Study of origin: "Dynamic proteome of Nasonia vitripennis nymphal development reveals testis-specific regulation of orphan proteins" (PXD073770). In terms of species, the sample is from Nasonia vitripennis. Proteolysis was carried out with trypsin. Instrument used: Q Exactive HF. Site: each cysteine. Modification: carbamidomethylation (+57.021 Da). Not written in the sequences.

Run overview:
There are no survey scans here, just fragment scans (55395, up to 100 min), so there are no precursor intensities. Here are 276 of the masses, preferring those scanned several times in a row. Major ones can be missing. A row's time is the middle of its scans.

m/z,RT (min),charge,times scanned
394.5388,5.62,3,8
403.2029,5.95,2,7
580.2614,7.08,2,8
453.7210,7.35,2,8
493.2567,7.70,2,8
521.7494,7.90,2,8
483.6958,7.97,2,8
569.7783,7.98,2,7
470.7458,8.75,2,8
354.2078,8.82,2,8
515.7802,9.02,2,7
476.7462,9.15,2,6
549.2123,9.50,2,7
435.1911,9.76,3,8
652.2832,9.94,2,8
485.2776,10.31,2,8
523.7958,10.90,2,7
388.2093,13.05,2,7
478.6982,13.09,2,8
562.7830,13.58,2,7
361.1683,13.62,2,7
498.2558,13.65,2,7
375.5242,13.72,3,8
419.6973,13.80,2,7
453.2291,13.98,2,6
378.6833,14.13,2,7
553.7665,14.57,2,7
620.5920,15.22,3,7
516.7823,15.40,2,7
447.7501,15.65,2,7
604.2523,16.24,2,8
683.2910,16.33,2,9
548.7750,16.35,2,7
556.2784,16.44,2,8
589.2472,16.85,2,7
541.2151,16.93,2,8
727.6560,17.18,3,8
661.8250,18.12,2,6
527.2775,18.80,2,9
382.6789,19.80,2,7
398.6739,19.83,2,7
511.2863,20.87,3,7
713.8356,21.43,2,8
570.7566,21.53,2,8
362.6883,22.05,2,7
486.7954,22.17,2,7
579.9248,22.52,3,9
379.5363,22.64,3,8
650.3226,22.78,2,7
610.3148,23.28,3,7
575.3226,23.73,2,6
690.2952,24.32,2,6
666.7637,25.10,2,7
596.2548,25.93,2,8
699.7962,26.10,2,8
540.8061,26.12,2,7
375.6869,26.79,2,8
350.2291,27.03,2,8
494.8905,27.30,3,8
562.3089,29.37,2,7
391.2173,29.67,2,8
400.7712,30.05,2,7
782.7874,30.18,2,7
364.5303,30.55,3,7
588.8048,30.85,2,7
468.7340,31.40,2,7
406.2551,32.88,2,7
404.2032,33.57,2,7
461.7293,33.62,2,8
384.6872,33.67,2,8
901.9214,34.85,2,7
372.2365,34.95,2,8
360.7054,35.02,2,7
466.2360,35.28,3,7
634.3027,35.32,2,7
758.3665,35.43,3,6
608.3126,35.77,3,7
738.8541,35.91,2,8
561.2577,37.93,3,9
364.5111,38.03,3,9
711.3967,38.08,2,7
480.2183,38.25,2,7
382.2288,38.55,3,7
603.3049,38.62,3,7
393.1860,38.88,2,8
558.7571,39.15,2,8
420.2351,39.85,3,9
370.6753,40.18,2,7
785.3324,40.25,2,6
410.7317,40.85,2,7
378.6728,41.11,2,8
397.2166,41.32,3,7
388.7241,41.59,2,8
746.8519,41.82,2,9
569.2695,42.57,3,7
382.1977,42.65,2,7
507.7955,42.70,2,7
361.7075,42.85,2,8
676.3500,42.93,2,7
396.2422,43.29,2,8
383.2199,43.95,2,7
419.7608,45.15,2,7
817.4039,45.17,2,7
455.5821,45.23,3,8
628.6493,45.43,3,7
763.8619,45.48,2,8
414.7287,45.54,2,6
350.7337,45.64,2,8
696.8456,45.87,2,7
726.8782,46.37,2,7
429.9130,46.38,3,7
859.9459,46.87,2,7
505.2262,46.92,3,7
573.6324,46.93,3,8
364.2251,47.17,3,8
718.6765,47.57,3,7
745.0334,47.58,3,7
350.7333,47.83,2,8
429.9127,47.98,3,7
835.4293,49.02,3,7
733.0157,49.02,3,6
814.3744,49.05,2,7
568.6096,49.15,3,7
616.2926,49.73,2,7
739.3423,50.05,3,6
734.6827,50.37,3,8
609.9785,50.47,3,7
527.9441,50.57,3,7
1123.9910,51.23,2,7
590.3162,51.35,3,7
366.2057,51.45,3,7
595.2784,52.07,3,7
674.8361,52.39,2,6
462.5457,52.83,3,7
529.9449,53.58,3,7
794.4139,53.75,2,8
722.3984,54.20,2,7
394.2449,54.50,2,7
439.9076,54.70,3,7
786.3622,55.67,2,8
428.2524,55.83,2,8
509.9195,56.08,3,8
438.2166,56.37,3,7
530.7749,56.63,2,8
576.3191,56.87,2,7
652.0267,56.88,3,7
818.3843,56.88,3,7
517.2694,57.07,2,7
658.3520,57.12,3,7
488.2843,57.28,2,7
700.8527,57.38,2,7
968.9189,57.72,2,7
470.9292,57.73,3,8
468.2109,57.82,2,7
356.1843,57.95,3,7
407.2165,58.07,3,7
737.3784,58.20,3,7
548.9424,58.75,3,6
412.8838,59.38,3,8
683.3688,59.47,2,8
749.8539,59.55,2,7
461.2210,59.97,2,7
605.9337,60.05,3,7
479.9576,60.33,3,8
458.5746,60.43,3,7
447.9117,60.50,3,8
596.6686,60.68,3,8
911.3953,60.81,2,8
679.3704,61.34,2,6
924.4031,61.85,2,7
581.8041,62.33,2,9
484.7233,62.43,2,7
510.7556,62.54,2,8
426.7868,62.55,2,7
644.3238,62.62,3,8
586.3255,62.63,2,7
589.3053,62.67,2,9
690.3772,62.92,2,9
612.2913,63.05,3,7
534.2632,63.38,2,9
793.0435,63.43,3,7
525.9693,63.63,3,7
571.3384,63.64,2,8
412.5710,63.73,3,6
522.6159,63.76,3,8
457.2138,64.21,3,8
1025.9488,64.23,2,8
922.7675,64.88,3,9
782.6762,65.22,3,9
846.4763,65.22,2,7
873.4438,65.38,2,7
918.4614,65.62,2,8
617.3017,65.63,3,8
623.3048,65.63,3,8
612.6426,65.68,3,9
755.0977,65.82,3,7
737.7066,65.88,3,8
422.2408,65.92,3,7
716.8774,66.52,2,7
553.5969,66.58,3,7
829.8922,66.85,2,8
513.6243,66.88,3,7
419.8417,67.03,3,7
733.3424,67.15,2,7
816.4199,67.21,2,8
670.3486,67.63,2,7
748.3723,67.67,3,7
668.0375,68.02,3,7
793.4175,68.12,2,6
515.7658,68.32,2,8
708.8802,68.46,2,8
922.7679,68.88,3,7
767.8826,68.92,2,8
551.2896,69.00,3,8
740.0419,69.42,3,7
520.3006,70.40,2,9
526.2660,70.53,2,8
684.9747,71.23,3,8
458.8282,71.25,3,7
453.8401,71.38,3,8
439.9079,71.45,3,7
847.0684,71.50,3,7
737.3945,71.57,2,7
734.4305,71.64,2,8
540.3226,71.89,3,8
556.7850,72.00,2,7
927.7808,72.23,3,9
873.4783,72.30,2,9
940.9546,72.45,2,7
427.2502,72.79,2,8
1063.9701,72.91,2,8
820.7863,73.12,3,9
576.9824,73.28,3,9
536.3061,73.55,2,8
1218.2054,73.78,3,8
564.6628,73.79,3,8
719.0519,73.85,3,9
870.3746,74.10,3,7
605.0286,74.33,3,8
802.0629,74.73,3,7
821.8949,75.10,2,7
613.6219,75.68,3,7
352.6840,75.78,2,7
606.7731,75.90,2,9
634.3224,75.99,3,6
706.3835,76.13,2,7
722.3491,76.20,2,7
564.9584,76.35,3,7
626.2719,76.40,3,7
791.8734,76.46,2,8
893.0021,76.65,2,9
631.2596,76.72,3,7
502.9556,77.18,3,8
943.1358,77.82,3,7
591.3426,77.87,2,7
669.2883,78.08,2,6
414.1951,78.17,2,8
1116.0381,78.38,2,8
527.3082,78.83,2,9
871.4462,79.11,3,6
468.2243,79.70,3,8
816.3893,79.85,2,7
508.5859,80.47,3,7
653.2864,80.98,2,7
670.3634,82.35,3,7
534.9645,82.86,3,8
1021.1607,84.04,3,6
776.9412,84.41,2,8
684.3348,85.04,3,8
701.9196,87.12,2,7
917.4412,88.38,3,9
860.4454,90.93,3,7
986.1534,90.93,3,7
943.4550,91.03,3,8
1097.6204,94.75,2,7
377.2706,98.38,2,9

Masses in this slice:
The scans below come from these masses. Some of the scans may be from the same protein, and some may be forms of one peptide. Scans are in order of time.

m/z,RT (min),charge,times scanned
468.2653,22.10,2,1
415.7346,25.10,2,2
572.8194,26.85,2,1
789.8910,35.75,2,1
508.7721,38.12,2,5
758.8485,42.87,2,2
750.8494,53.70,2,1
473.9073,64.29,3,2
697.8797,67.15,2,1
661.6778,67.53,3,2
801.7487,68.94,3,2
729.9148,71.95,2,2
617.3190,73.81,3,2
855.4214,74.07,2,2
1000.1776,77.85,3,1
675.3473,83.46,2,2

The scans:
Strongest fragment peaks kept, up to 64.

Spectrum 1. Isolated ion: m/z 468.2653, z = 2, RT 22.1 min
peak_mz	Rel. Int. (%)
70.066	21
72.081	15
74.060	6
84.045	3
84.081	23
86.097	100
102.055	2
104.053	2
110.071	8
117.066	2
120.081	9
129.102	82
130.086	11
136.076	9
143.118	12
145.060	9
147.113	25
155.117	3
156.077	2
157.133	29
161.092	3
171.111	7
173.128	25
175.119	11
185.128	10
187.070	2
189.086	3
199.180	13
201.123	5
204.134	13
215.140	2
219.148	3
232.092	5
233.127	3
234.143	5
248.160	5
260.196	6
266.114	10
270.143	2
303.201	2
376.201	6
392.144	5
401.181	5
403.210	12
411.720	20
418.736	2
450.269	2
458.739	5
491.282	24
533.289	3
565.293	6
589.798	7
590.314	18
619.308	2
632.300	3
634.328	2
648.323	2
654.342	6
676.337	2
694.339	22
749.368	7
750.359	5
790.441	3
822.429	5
Hits:
- IKEDFVGK (99%)
Source protein: aldehyde dehydrogenase (NAD(+)) (A0A7M7QQ42)
Identified fragments:
mz,ion
72.08,immonium V
84.05,immonium E-H2O
84.08,immonium K-NH3
86.10,immonium L/I
102.06,immonium E
120.08,immonium F
129.10,y1-H2O
130.09,y1-NH3
147.11,y1
204.13,y2
303.20,y3
392.14,internal EDF
403.21,y7-NH3²⁺
411.72,y7²⁺
450.27,y4
565.29,y5
694.34,y6
822.43,y7

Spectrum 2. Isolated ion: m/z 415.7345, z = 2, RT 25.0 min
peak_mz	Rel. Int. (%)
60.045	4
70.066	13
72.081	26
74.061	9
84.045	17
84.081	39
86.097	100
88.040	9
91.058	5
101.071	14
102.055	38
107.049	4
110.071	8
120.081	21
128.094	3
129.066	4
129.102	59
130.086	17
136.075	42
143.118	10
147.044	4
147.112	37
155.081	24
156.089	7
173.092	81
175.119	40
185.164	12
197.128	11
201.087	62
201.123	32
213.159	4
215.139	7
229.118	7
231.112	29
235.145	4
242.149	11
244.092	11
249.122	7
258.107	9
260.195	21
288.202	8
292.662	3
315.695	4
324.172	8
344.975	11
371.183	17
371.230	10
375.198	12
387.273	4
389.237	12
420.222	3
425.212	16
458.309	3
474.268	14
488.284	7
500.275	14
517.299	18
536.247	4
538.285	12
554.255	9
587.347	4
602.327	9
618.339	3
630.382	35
Hits:
- AEIQELK (50%)
- AELQELK (50%)
Mass alone cannot separate the I and L versions.
Source protein: Uncharacterized protein (A0A7M7TAN9)
Identified fragments for the first candidate:
mz,ion
84.05,immonium E-H2O
84.08,immonium K-NH3
86.10,immonium L/I
101.07,immonium Q
102.06,immonium E
129.10,y1-H2O
130.09,y1-NH3
147.11,y1
173.09,a2
201.09,b2
260.20,y2
315.70,y5²⁺
371.23,y3-H2O
389.24,y3
500.28,y4-NH3
517.30,y4
630.38,y5

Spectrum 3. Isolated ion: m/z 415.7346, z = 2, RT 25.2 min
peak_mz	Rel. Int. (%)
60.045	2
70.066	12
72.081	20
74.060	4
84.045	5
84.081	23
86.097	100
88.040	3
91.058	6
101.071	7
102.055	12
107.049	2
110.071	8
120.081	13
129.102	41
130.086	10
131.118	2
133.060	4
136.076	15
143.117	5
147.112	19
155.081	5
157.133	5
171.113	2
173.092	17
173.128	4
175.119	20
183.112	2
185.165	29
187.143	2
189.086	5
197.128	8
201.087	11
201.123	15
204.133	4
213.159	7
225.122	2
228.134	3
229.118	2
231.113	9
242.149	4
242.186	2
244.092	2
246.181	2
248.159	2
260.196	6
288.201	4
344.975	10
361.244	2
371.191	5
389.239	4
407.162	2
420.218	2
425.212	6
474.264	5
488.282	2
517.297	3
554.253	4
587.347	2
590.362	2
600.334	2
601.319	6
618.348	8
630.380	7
Hits:
- AEIQELK (50%)
- AELQELK (50%)
Mass alone cannot separate the I and L versions.
Source protein: Uncharacterized protein (A0A7M7TAN9)
Identified fragments for the first candidate:
mz,ion
84.05,immonium E-H2O
84.08,immonium K-NH3
86.10,immonium L/I
101.07,immonium Q
102.06,immonium E
129.10,y1-H2O
130.09,y1-NH3
147.11,y1
173.09,a2
201.09,b2
242.19,y2-H2O
260.20,y2
371.19,internal EIQ
389.24,y3
517.30,y4
630.38,y5

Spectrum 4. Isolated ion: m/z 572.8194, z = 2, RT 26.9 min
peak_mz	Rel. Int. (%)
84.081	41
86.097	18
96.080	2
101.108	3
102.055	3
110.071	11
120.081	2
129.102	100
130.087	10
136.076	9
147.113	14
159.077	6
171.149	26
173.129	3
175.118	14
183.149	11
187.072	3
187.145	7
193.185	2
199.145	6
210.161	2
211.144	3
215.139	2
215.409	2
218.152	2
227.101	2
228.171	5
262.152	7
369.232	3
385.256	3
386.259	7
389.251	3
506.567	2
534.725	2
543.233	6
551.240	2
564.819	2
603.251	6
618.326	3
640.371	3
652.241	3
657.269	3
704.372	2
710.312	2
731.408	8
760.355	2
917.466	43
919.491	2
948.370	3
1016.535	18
Hits:
- KVGELNDITR (99%)
Source protein: Uncharacterized protein (A0A7M7TAN9)
Identified fragments:
mz,ion
84.08,immonium K-NH3
86.10,immonium L/I
101.11,a1
102.06,immonium E
175.12,y1
210.16,b2-H2O
211.14,b2-NH3
228.17,b2
389.25,y3
618.33,y5
731.41,y6
917.47,y8
1016.54,y9

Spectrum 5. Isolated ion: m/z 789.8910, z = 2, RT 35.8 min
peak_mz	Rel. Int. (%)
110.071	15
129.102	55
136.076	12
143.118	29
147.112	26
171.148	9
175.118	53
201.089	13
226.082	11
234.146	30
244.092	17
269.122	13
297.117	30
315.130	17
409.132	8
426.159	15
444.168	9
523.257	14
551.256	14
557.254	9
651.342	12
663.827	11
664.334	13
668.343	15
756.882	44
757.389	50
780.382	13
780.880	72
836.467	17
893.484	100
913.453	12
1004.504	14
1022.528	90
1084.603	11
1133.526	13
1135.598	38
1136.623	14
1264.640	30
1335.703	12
Hits:
- ENAELEGGKYALER (99%)
Source protein: Uncharacterized protein (A0A7M7TAN9)
Identified fragments:
mz,ion
136.08,immonium Y
175.12,y1
226.08,b2-H2O
244.09,b2
297.12,b3-H2O
315.13,b3
426.16,b4-H2O
444.17,b4
557.25,b5
651.34,y5
668.34,y12²⁺
780.88,precursor-H2O²⁺
836.47,y7
893.48,y8
1004.50,y9-H2O
1022.53,y9
1135.60,y10
1264.64,y11
1335.70,y12

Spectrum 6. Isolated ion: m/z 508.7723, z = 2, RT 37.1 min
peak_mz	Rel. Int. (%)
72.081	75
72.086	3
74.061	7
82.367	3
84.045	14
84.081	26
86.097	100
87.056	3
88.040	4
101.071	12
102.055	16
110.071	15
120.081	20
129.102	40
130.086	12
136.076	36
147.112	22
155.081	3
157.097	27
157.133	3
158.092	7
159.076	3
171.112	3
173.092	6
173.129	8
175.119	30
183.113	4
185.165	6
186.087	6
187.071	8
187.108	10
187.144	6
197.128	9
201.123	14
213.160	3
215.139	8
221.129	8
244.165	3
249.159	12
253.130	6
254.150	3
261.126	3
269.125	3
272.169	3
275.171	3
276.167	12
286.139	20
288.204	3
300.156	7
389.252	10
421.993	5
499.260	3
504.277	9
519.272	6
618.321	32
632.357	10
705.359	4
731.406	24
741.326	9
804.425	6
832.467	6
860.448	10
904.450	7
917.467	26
Relative to scan 4, the neutral mass is about 128.09 Da lighter. Shared peaks include that scan's y1, y3, y5, y6 and y8.
Hits:
- VGELNDITR (99%)
Source protein: Uncharacterized protein (A0A7M7TAN9)
Identified fragments:
mz,ion
72.08,immonium V
74.06,immonium T
84.05,immonium E-H2O
86.10,immonium L/I
87.06,immonium N
88.04,immonium D
102.06,immonium E
129.10,a2
157.10,b2
158.09,y1-NH3
159.08,internal GE-CO
175.12,y1
187.07,internal GE
187.14,internal IT-CO
197.13,internal IT-H2O
215.14,internal IT
276.17,y2
286.14,b3
300.16,internal GEL
389.25,y3
504.28,y4
618.32,y5
731.41,y6
860.45,y7
917.47,y8

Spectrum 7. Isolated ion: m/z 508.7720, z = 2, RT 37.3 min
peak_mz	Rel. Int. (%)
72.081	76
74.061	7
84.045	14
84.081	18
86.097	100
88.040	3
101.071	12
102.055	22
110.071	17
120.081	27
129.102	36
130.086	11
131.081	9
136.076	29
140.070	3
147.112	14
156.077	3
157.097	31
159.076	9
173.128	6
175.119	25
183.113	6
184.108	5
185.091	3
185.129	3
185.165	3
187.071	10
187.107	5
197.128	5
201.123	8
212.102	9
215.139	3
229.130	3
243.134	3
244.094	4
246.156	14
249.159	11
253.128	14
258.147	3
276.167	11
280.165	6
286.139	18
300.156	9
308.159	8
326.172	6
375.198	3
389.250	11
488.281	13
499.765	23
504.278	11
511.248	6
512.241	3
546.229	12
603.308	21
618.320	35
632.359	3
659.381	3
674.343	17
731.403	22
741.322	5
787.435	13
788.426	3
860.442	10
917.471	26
Same precursor as scan 6 and at about the same time. Shared peaks include that scan's y1, y2, y3, y4, y5, y6, y7 and y8.
Hits:
- VGELNDITR (99%)
Source protein: Uncharacterized protein (A0A7M7TAN9)
Identified fragments:
mz,ion
72.08,immonium V
74.06,immonium T
84.05,immonium E-H2O
86.10,immonium L/I
88.04,immonium D
102.06,immonium E
129.10,a2
157.10,b2
159.08,internal GE-CO
175.12,y1
187.07,internal GE
197.13,internal IT-H2O
215.14,internal IT
243.13,internal EL
258.15,a3
276.17,y2
286.14,b3
300.16,internal GEL
389.25,y3
499.77,precursor-H2O²⁺
504.28,y4
618.32,y5
731.40,y6
860.44,y7
917.47,y8

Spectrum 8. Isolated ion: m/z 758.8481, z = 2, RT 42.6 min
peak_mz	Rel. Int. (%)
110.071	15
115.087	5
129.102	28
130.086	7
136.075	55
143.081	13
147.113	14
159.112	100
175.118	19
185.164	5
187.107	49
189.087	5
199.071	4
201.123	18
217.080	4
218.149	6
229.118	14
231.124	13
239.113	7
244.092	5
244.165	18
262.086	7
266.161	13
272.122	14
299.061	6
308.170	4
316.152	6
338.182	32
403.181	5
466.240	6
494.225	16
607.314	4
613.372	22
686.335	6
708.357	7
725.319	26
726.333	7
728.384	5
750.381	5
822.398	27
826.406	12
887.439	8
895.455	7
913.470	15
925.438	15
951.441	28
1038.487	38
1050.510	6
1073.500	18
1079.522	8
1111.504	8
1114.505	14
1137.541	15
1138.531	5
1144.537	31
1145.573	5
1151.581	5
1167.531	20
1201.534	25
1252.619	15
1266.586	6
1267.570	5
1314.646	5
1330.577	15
Hits:
- SVESYENTIM(ox)EAK (99%)
Source protein: aldehyde dehydrogenase (NAD(+)) (A0A7M7QQ42)
Identified fragments:
mz,ion
129.10,y1-H2O
130.09,y1-NH3
136.08,immonium Y
147.11,y1
159.11,a2
187.11,b2
189.09,internal ES-CO
199.07,internal ES-H2O
201.12,y2-NH3
217.08,internal ES
218.15,y2
229.12,internal VE
244.09,internal EN
316.15,b3
403.18,b4
494.23,y4
607.31,y5
708.36,y6
822.40,y7
887.44,y8-CH4SO
951.44,y8
1050.51,y9-CH4SO
1114.51,y9
1137.54,y10-CH4SO
1201.53,y10
1266.59,y11-CH4SO
1330.58,y11
Probable co-eluting peptide: GGAYGGGASLGSDGSFR, 2+, precursor 758.35. Ions: y1 175.12, y4 466.24, y7 725.32, y9 925.44, y13 1167.53

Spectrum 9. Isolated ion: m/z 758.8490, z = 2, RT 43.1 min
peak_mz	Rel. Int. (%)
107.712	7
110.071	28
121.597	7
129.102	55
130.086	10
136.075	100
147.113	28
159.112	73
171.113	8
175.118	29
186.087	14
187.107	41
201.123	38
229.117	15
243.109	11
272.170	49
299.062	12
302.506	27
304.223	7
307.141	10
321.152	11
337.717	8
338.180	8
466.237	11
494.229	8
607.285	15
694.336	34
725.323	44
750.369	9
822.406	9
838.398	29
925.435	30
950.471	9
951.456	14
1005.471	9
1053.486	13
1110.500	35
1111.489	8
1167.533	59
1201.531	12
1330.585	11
Hits:
- GGAYGGGASLGSDGSFR picked at isotope +1 (90%)
- SVESYENTIM(ox)EAK (10%)
The evidence is split between these peptides.
Source protein: Presequence protease, mitochondrial (A0A7M7PZH9)
Identified fragments for the first candidate:
mz,ion
136.08,immonium Y
175.12,y1
186.09,b3
243.11,internal GGGA
466.24,y4
725.32,y7
838.40,y8
925.44,y9
1053.49,y11
1110.50,y12
1167.53,y13
1330.59,y14

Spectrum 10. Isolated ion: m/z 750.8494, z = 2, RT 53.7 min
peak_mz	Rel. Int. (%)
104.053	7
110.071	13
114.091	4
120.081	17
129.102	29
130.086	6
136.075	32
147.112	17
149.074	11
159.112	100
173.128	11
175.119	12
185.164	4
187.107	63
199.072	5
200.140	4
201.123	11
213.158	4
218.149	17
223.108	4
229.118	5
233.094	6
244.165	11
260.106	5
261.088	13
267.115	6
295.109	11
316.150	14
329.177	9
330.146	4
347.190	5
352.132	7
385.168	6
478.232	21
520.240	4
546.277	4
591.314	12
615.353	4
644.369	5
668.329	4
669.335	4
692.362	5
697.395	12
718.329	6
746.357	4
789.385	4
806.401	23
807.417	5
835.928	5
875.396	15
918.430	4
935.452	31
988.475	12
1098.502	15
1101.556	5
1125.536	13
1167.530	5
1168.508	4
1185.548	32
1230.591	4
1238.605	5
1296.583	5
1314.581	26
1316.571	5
Against scan 8, this peptide measures about 16.00 Da lighter. Shared peaks include that scan's b2, b3, y1 and y2. Shifted by that mass: scan 8's y4 to 478.23, y5 to 591.31, y6 to 692.36, y7 to 806.40, y8 to 935.45.
Hits:
- SVESYENTIMEAK (99%)
Source protein: aldehyde dehydrogenase (NAD(+)) (A0A7M7QQ42)
Identified fragments:
mz,ion
104.05,immonium M
129.10,y1-H2O
130.09,y1-NH3
136.08,immonium Y
147.11,y1
159.11,a2
187.11,b2
200.14,y2-H2O
201.12,y2-NH3
218.15,y2
229.12,internal VE
233.09,internal ME-CO
261.09,internal ME
316.15,b3
329.18,y3-H2O
347.19,y3
385.17,b4-H2O
478.23,y4
591.31,y5
692.36,y6
789.39,y7-NH3
806.40,y7
918.43,y8-NH3
935.45,y8
1098.50,y9
1167.53,y10-H2O
1168.51,y10-NH3
1185.55,y10
1296.58,y11-H2O
1314.58,y11

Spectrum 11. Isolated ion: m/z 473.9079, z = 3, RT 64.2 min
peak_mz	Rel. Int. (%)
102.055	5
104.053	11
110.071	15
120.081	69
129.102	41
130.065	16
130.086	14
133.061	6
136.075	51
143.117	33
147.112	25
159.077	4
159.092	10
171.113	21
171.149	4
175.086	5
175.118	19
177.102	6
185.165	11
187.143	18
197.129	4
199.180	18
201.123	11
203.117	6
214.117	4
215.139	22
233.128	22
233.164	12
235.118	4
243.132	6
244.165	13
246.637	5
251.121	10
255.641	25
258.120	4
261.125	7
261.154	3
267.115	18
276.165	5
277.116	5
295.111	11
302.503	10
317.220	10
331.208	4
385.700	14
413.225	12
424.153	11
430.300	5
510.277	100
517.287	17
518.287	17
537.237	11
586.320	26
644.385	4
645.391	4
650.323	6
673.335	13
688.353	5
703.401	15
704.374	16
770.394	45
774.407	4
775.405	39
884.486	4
Hits:
- M(ox)FELLPYPHTR (99%)
Source protein: Uncharacterized protein (A0A7M7TAN9)
Identified fragments:
mz,ion
102.06,immonium E
104.05,immonium M
110.07,immonium H
120.08,immonium F
136.08,immonium Y
175.12,y1
215.14,internal EL-CO
233.13,internal PY-CO
235.12,internal PH
243.13,internal EL
246.64,y4-H2O²⁺
255.64,y4²⁺
261.13,internal PY
267.12,a2
276.17,y2
277.12,internal FE
295.11,b2
385.70,y6²⁺
413.23,y3
424.15,b3
510.28,y4
537.24,b4
586.32,b5-CH4SO
650.32,b5
673.34,y5
770.39,y6

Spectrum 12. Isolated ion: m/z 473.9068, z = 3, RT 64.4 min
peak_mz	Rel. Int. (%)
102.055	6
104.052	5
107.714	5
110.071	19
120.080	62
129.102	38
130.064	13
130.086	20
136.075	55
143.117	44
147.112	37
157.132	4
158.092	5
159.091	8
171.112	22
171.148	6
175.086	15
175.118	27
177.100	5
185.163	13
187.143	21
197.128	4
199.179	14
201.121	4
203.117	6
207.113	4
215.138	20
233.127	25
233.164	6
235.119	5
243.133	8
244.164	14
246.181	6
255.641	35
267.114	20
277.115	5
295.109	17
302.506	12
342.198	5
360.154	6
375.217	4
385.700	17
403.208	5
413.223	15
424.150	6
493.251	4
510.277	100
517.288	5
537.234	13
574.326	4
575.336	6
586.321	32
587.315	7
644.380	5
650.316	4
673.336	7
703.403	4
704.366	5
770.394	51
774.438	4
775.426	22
The same precursor as scan 11 and at about the same time. Recurring here: scan 11's b5, y1, y3, y4, y4²⁺, y5, y6 and y6²⁺.
Hits:
- M(ox)FELLPYPHTR (99%)
Source protein: Uncharacterized protein (A0A7M7TAN9)
Identified fragments:
mz,ion
102.06,immonium E
104.05,immonium M
110.07,immonium H
120.08,immonium F
136.08,immonium Y
158.09,y1-NH3
175.12,y1
207.11,y3²⁺
215.14,internal EL-CO
235.12,internal PH
243.13,internal EL
255.64,y4²⁺
267.11,a2
277.12,internal FE
295.11,b2
360.15,b3-CH4SO
385.70,y6²⁺
413.22,y3
424.15,b3
493.25,y4-NH3
510.28,y4
537.23,b4
586.32,b5-CH4SO
650.32,b5
673.34,y5
770.39,y6

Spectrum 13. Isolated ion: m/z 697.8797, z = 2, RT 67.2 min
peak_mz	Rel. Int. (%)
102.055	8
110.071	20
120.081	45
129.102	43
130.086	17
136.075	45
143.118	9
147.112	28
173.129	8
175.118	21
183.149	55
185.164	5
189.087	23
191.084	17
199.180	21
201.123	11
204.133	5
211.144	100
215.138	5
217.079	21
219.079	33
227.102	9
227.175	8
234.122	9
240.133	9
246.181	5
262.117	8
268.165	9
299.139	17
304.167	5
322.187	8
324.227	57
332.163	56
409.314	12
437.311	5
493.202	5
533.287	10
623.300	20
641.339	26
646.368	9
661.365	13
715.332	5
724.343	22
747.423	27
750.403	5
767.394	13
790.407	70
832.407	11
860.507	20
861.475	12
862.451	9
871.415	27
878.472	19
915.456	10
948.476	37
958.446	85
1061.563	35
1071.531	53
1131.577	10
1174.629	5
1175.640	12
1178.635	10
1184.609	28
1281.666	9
Hits:
- IPLISFTGSTSSGK (99%)
Source protein: aldehyde dehydrogenase (NAD(+)) (A0A7M7QQ42)
Identified fragments:
mz,ion
120.08,immonium F
129.10,y1-H2O
130.09,y1-NH3
147.11,y1
173.13,internal IS-CO
183.15,a2
189.09,internal ST
199.18,internal LI-CO
201.12,internal IS
204.13,y2
211.14,b2
227.18,internal LI
324.23,b3
409.31,a4
437.31,b4
623.30,y7
641.34,y13²⁺
724.34,y8
871.42,y9
958.45,y10
1071.53,y11
1184.61,y12
1281.67,y13
Probable co-eluting peptide: M(ox)AIISAEPIEFR, 2+, precursor 696.86. Ions: y1 175.12, b2 219.08, y2 322.19, b3 332.16, y5 661.37, y6 790.41, y8 948.48, y9 1061.56

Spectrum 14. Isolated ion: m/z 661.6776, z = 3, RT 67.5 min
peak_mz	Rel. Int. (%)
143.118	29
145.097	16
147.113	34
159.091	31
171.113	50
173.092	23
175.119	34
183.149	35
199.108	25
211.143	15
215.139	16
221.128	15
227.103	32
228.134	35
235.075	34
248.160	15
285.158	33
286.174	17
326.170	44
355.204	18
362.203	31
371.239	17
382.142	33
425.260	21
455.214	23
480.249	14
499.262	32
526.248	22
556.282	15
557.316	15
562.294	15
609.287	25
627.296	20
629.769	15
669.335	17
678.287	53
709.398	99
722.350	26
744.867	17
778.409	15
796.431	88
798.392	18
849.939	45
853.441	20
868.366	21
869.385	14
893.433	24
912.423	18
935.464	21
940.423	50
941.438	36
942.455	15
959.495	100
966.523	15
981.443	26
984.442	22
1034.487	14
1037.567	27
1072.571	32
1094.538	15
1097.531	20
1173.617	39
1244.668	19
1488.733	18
Hits:
- IGNPLDEATLYSPLHSQK (99%)
Source protein: aldehyde dehydrogenase (NAD(+)) (A0A7M7QQ42)
Identified fragments:
mz,ion
143.12,a2
147.11,y1
171.11,b2
173.09,y3-NH3²⁺
183.15,internal PL-CO
211.14,internal PL
215.14,internal TL
285.16,b3
286.17,internal ATL
326.17,internal PLD
355.20,y6²⁺
362.20,y3
455.21,internal PLDE
480.25,y8²⁺
499.26,y4
526.25,internal PLDEA
627.30,internal PLDEAT
709.40,y6
744.87,y13²⁺
796.43,y7
849.94,y15²⁺
893.43,b9-H2O
935.46,y17²⁺
959.50,y8
1072.57,y9
1173.62,y10
1244.67,y11
1488.73,y13

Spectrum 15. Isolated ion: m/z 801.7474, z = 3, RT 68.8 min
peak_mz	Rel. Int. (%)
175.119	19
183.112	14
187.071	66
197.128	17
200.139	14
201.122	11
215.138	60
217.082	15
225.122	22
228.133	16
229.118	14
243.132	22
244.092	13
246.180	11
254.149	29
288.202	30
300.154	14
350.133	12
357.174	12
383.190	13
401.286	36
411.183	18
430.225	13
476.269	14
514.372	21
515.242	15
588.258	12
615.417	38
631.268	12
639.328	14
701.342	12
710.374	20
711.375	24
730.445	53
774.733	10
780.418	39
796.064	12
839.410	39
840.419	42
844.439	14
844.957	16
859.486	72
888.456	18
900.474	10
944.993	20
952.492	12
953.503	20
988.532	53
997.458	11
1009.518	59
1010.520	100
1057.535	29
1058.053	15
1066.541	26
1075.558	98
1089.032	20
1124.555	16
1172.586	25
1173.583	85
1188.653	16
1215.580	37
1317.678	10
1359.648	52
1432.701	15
Hits:
- ASINELTNKDELSEEDTIILR (99%)
Source protein: Uncharacterized protein (A0A7M7TAN9)
Identified fragments:
mz,ion
175.12,y1
183.11,internal SI-H2O
197.13,internal LT-H2O
200.14,internal IN-CO
201.12,internal SI
215.14,internal LT
217.08,internal SE
225.12,internal EL-H2O
228.13,internal IN
243.13,internal EL
244.09,internal NE
254.15,b3-H2O
288.20,y2
357.17,internal INE
401.29,y3
514.37,y4
515.24,b5
615.42,y5
711.38,b7-H2O
730.45,y6
796.06,precursor-NH3³⁺
859.49,y7
888.46,y15²⁺
944.99,y16²⁺
953.50,b9-H2O
988.53,y8
1009.52,y17²⁺
1057.54,y9-H2O
1066.54,y18²⁺
1075.56,y9
1188.65,y10
1215.58,b11
1317.68,y11
1432.70,y12

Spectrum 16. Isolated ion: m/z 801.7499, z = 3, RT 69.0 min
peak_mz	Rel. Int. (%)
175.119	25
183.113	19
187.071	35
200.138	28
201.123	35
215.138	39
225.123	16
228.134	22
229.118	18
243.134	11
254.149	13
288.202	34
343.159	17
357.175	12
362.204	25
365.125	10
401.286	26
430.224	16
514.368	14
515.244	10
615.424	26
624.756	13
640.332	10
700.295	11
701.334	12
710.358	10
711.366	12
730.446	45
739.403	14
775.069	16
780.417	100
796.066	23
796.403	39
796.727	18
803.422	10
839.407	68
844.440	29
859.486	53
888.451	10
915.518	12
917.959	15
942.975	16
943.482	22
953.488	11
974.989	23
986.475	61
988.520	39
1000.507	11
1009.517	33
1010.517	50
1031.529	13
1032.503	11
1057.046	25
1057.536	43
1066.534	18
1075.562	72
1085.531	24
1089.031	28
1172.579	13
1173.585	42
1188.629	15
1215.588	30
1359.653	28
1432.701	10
The same precursor as scan 15 and at about the same time. Shared peaks include that scan's y7, y8, y9, y10, y12, y15²⁺, y17²⁺ and y18²⁺.
Hits:
- ASINELTNKDELSEEDTIILR (99%)
Source protein: Uncharacterized protein (A0A7M7TAN9)
Identified fragments:
mz,ion
175.12,y1
254.15,b3-H2O
288.20,y2
357.18,internal INE
401.29,y3
514.37,y4
515.24,b5
615.42,y5
711.37,b7-H2O
730.45,y6
796.07,precursor-NH3³⁺
796.40,precursor-NH3³⁺+i
859.49,y7
888.45,y15²⁺
953.49,b9-H2O
988.52,y8
1000.51,y17-H2O²⁺
1009.52,y17²⁺
1057.54,y9-H2O
1066.53,y18²⁺
1075.56,y9
1188.63,y10
1215.59,b11
1432.70,y12

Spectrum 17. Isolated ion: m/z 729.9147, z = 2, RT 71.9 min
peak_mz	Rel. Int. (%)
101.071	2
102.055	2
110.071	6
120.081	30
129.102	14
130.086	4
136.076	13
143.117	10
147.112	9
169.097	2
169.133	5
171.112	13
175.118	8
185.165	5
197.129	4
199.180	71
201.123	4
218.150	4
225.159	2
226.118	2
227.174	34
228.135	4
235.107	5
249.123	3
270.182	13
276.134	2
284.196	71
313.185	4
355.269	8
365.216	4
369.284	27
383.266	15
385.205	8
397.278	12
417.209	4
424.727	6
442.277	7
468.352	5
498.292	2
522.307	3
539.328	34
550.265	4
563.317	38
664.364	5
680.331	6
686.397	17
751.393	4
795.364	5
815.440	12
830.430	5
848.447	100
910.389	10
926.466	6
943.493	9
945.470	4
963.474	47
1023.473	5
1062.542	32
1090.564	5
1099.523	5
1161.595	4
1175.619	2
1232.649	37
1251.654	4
Hits:
- IIGLVDPSTPTFAK (99%)
Source protein: Uncharacterized protein (A0A7M7TAN9)
Identified fragments:
mz,ion
120.08,immonium F
129.10,y1-H2O
130.09,y1-NH3
143.12,internal IG-CO
147.11,y1
171.11,internal IG
199.18,a2
201.12,y2-NH3
218.15,y2
227.17,b2
249.12,internal TF
270.18,internal GLV
284.20,b3
365.22,y3
369.28,a4
383.27,internal IGLV
385.21,internal GLVD
397.28,b4
417.21,internal PTFA
424.73,y8²⁺
563.32,y5
664.36,y6
751.39,y7
830.43,y8-H2O
848.45,y8
945.47,y9-H2O
963.47,y9
1062.54,y10
1175.62,y11
1232.65,y12

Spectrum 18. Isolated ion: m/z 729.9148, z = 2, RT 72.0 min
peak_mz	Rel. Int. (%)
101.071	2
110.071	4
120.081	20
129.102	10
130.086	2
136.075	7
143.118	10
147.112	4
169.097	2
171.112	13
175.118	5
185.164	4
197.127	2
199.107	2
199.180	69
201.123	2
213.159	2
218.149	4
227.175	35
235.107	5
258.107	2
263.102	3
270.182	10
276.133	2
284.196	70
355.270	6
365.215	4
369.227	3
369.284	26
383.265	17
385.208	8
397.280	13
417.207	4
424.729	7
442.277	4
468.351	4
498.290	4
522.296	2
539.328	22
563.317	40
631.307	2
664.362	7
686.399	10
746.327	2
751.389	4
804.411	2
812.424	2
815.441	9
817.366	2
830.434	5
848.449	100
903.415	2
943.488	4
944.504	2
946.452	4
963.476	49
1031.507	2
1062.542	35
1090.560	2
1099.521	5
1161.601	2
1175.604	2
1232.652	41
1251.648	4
The same precursor as scan 17 and at about the same time. Recurring here: that scan's y5, y6, y7, y8, y8²⁺, y9, y10 and y12.
Hits:
- IIGLVDPSTPTFAK (99%)
Source protein: Uncharacterized protein (A0A7M7TAN9)
Identified fragments:
mz,ion
120.08,immonium F
129.10,y1-H2O
130.09,y1-NH3
143.12,internal IG-CO
147.11,y1
171.11,internal IG
185.16,internal LV-CO
199.11,internal TP
199.18,a2
201.12,y2-NH3
213.16,internal LV
218.15,y2
227.18,b2
270.18,internal GLV
284.20,b3
365.22,y3
369.28,a4
383.27,internal IGLV
385.21,internal GLVD
397.28,b4
424.73,y8²⁺
563.32,y5
631.31,internal PSTPTF
664.36,y6
751.39,y7
830.43,y8-H2O
848.45,y8
946.45,y9-NH3
963.48,y9
1062.54,y10
1232.65,y12

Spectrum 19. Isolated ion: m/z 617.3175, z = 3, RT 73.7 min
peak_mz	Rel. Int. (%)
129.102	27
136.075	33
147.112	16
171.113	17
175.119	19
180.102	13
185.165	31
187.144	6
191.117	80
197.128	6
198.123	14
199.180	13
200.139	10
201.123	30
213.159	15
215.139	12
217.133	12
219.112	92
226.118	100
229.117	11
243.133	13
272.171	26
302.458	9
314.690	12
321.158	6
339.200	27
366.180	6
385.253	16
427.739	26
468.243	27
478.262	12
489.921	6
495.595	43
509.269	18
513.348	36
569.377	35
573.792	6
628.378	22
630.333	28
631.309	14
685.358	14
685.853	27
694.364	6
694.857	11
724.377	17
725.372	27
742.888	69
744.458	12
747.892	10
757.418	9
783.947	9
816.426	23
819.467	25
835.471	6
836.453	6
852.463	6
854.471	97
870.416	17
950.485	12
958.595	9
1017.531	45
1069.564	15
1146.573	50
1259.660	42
Hits:
- FAFPQIEYPEDKLPR (90%)
Source protein: Uncharacterized protein (A0A7M7TAN9)
Identified fragments:
mz,ion
136.08,immonium Y
175.12,y1
191.12,a2
198.12,internal PQ-CO
215.14,internal IE-CO
219.11,b2
226.12,internal PQ
243.13,internal IE
272.17,y2
314.69,y5²⁺
339.20,internal PQI
366.18,b3
385.25,y3
427.74,y7²⁺
468.24,internal PQIE
495.60,y12³⁺
509.27,y8²⁺
513.35,y4
573.79,y9²⁺
628.38,y5
630.33,y10²⁺
631.31,internal PQIEY
685.36,y11-H2O²⁺
685.85,y11-NH3²⁺
694.36,y11²⁺
742.89,y12²⁺
757.42,y6
816.43,y13²⁺
836.45,y7-H2O
854.47,y7
1017.53,y8
1146.57,y9
1259.66,y10

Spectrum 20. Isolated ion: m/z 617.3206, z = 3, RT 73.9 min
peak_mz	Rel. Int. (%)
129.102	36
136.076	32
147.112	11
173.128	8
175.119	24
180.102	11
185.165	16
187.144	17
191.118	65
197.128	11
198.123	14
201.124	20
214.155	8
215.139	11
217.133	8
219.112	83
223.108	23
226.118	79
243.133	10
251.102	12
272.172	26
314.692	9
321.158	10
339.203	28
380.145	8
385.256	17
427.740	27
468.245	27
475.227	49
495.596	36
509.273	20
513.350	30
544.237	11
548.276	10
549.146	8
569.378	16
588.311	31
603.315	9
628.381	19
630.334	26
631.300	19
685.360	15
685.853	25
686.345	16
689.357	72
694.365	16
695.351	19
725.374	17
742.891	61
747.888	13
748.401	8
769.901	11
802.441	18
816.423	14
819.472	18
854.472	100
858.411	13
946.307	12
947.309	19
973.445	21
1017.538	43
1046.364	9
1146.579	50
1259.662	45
The same precursor as scan 19 and at about the same time. The peaks in common include scan 19's y8²⁺, y9, y10, y10²⁺, y11²⁺, y12²⁺, y12³⁺ and y13²⁺.
Hits:
- FAFPQIEYPEDKLPR (99%)
Source protein: Uncharacterized protein (A0A7M7TAN9)
Identified fragments:
mz,ion
136.08,immonium Y
175.12,y1
191.12,a2
198.12,internal PQ-CO
215.14,internal IE-CO
219.11,b2
226.12,internal PQ
243.13,internal IE
272.17,y2
314.69,y5²⁺
339.20,internal PQI
385.26,y3
427.74,y7²⁺
468.25,internal PQIE
495.60,y12³⁺
509.27,y8²⁺
513.35,y4
628.38,y5
630.33,y10²⁺
685.36,y11-H2O²⁺
685.85,y11-NH3²⁺
694.37,y11²⁺
742.89,y12²⁺
816.42,y13²⁺
854.47,y7
1017.54,y8
1146.58,y9
1259.66,y10

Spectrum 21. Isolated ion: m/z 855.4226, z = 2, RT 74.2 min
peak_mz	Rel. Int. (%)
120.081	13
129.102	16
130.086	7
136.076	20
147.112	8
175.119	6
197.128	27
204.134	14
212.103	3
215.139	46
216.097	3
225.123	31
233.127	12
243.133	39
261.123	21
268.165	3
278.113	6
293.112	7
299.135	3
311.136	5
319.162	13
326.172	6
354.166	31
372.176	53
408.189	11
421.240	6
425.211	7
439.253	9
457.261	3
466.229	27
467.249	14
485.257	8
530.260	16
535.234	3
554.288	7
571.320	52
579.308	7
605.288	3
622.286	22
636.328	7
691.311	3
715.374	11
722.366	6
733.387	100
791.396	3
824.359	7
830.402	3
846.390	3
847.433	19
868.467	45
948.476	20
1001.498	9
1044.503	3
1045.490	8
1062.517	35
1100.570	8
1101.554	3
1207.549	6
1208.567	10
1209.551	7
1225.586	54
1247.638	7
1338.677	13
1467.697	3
Hits:
- ELEIYNTNPGLFDGK (99%)
Source protein: aldehyde dehydrogenase (NAD(+)) (A0A7M7QQ42)
Identified fragments:
mz,ion
120.08,immonium F
129.10,y1-H2O
130.09,y1-NH3
136.08,immonium Y
147.11,y1
204.13,y2
212.10,internal NP
215.14,a2
216.10,internal NT
225.12,b2-H2O
243.13,b2
268.17,internal PGL
278.11,internal YN
319.16,y3
354.17,b3-H2O
372.18,b3
466.23,y4
467.25,b4-H2O
485.26,b4
530.26,internal PGLFD
579.31,y5
636.33,y6
715.37,y7-H2O
733.39,y7
830.40,y8-NH3
846.39,b7-NH3
847.43,y8
948.48,y9
1044.50,y10-H2O
1045.49,y10-NH3
1062.52,y10
1208.57,y11-NH3
1225.59,y11
1338.68,y12
1467.70,y13

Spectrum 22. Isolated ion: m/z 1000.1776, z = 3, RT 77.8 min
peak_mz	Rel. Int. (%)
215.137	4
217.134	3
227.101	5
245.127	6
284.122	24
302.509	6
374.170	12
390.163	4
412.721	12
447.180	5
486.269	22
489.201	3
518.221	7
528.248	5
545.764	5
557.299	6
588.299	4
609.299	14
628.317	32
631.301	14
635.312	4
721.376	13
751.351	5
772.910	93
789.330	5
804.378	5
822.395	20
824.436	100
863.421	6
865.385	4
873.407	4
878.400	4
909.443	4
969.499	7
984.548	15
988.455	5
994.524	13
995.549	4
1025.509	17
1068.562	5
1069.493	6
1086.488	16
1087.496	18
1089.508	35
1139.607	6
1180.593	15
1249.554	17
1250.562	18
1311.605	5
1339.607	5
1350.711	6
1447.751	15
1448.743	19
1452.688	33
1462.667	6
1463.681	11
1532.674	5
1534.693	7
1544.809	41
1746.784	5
Hits:
- GDKSSIYAPEYQLPPGLGEGIPVGPGQNR picked at isotope +2 (90%)
Source protein: Uncharacterized protein (A0A7M7TAN9)
Identified fragments:
mz,ion
227.10,internal PE
284.12,b3-NH3
390.16,internal PEY
412.72,y8²⁺
518.22,internal PEYQ
588.30,b6
628.32,y6
631.30,internal PEYQL
751.35,b7
772.91,y16²⁺
804.38,b8-H2O
822.40,b8
824.44,y8
994.52,y10
1180.59,y12
1339.61,b12
1350.71,y14
1447.75,y15
1448.74,y15+i
1452.69,b13
1544.81,y16

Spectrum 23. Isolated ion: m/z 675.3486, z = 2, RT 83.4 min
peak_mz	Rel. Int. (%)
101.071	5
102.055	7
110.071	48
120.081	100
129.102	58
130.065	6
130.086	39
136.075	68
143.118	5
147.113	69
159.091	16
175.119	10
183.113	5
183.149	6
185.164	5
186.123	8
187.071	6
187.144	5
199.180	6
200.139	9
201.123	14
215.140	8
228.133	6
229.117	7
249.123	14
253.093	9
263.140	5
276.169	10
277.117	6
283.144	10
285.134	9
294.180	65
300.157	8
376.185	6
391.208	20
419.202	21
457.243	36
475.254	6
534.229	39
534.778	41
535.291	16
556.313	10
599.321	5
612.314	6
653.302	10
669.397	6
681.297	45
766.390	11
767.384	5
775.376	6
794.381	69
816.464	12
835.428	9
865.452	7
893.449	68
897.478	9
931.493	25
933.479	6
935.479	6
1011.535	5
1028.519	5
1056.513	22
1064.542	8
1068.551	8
Hits: no confident match

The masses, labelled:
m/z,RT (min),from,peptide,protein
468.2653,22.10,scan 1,IKEDFVGK,aldehyde dehydrogenase (NAD(+)) (A0A7M7QQ42)
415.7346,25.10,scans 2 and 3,AEIQELK (I or L uncertain),Uncharacterized protein (A0A7M7TAN9)
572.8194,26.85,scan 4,KVGELNDITR,Uncharacterized protein (A0A7M7TAN9)
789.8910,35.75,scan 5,ENAELEGGKYALER,Uncharacterized protein (A0A7M7TAN9)
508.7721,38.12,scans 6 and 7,VGELNDITR,Uncharacterized protein (A0A7M7TAN9)
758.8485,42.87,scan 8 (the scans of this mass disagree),SVESYENTIM(ox)EAK,aldehyde dehydrogenase (NAD(+)) (A0A7M7QQ42)
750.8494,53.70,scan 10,SVESYENTIMEAK,aldehyde dehydrogenase (NAD(+)) (A0A7M7QQ42)
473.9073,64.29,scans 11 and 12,M(ox)FELLPYPHTR,Uncharacterized protein (A0A7M7TAN9)
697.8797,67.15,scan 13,IPLISFTGSTSSGK,aldehyde dehydrogenase (NAD(+)) (A0A7M7QQ42)
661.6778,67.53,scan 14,IGNPLDEATLYSPLHSQK,aldehyde dehydrogenase (NAD(+)) (A0A7M7QQ42)
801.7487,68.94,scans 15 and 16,ASINELTNKDELSEEDTIILR,Uncharacterized protein (A0A7M7TAN9)
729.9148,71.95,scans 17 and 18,IIGLVDPSTPTFAK,Uncharacterized protein (A0A7M7TAN9)
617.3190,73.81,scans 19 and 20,FAFPQIEYPEDKLPR,Uncharacterized protein (A0A7M7TAN9)
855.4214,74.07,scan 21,ELEIYNTNPGLFDGK,aldehyde dehydrogenase (NAD(+)) (A0A7M7QQ42)
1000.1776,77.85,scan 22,GDKSSIYAPEYQLPPGLGEGIPVGPGQNR picked at isotope +2,Uncharacterized protein (A0A7M7TAN9)
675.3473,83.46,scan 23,not assigned,-

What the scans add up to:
- Scans 1, 8, 10, 13, 14 and 21: 5 peptides of aldehyde dehydrogenase (NAD(+)) (A0A7M7QQ42). These scans cover residues 33-47, 256-269, 331-338 and 350-380 of its 512 residues.
- Scans 2, 3, 4, 5, 6, 7, 11, 12, 15, 16, 17, 18, 19, 20 and 22: 9 peptides of Uncharacterized protein (A0A7M7TAN9). These scans cover residues 80-108, 138-165, 174-183, 188-212, 235-249 and 298-311 of its 1002 residues.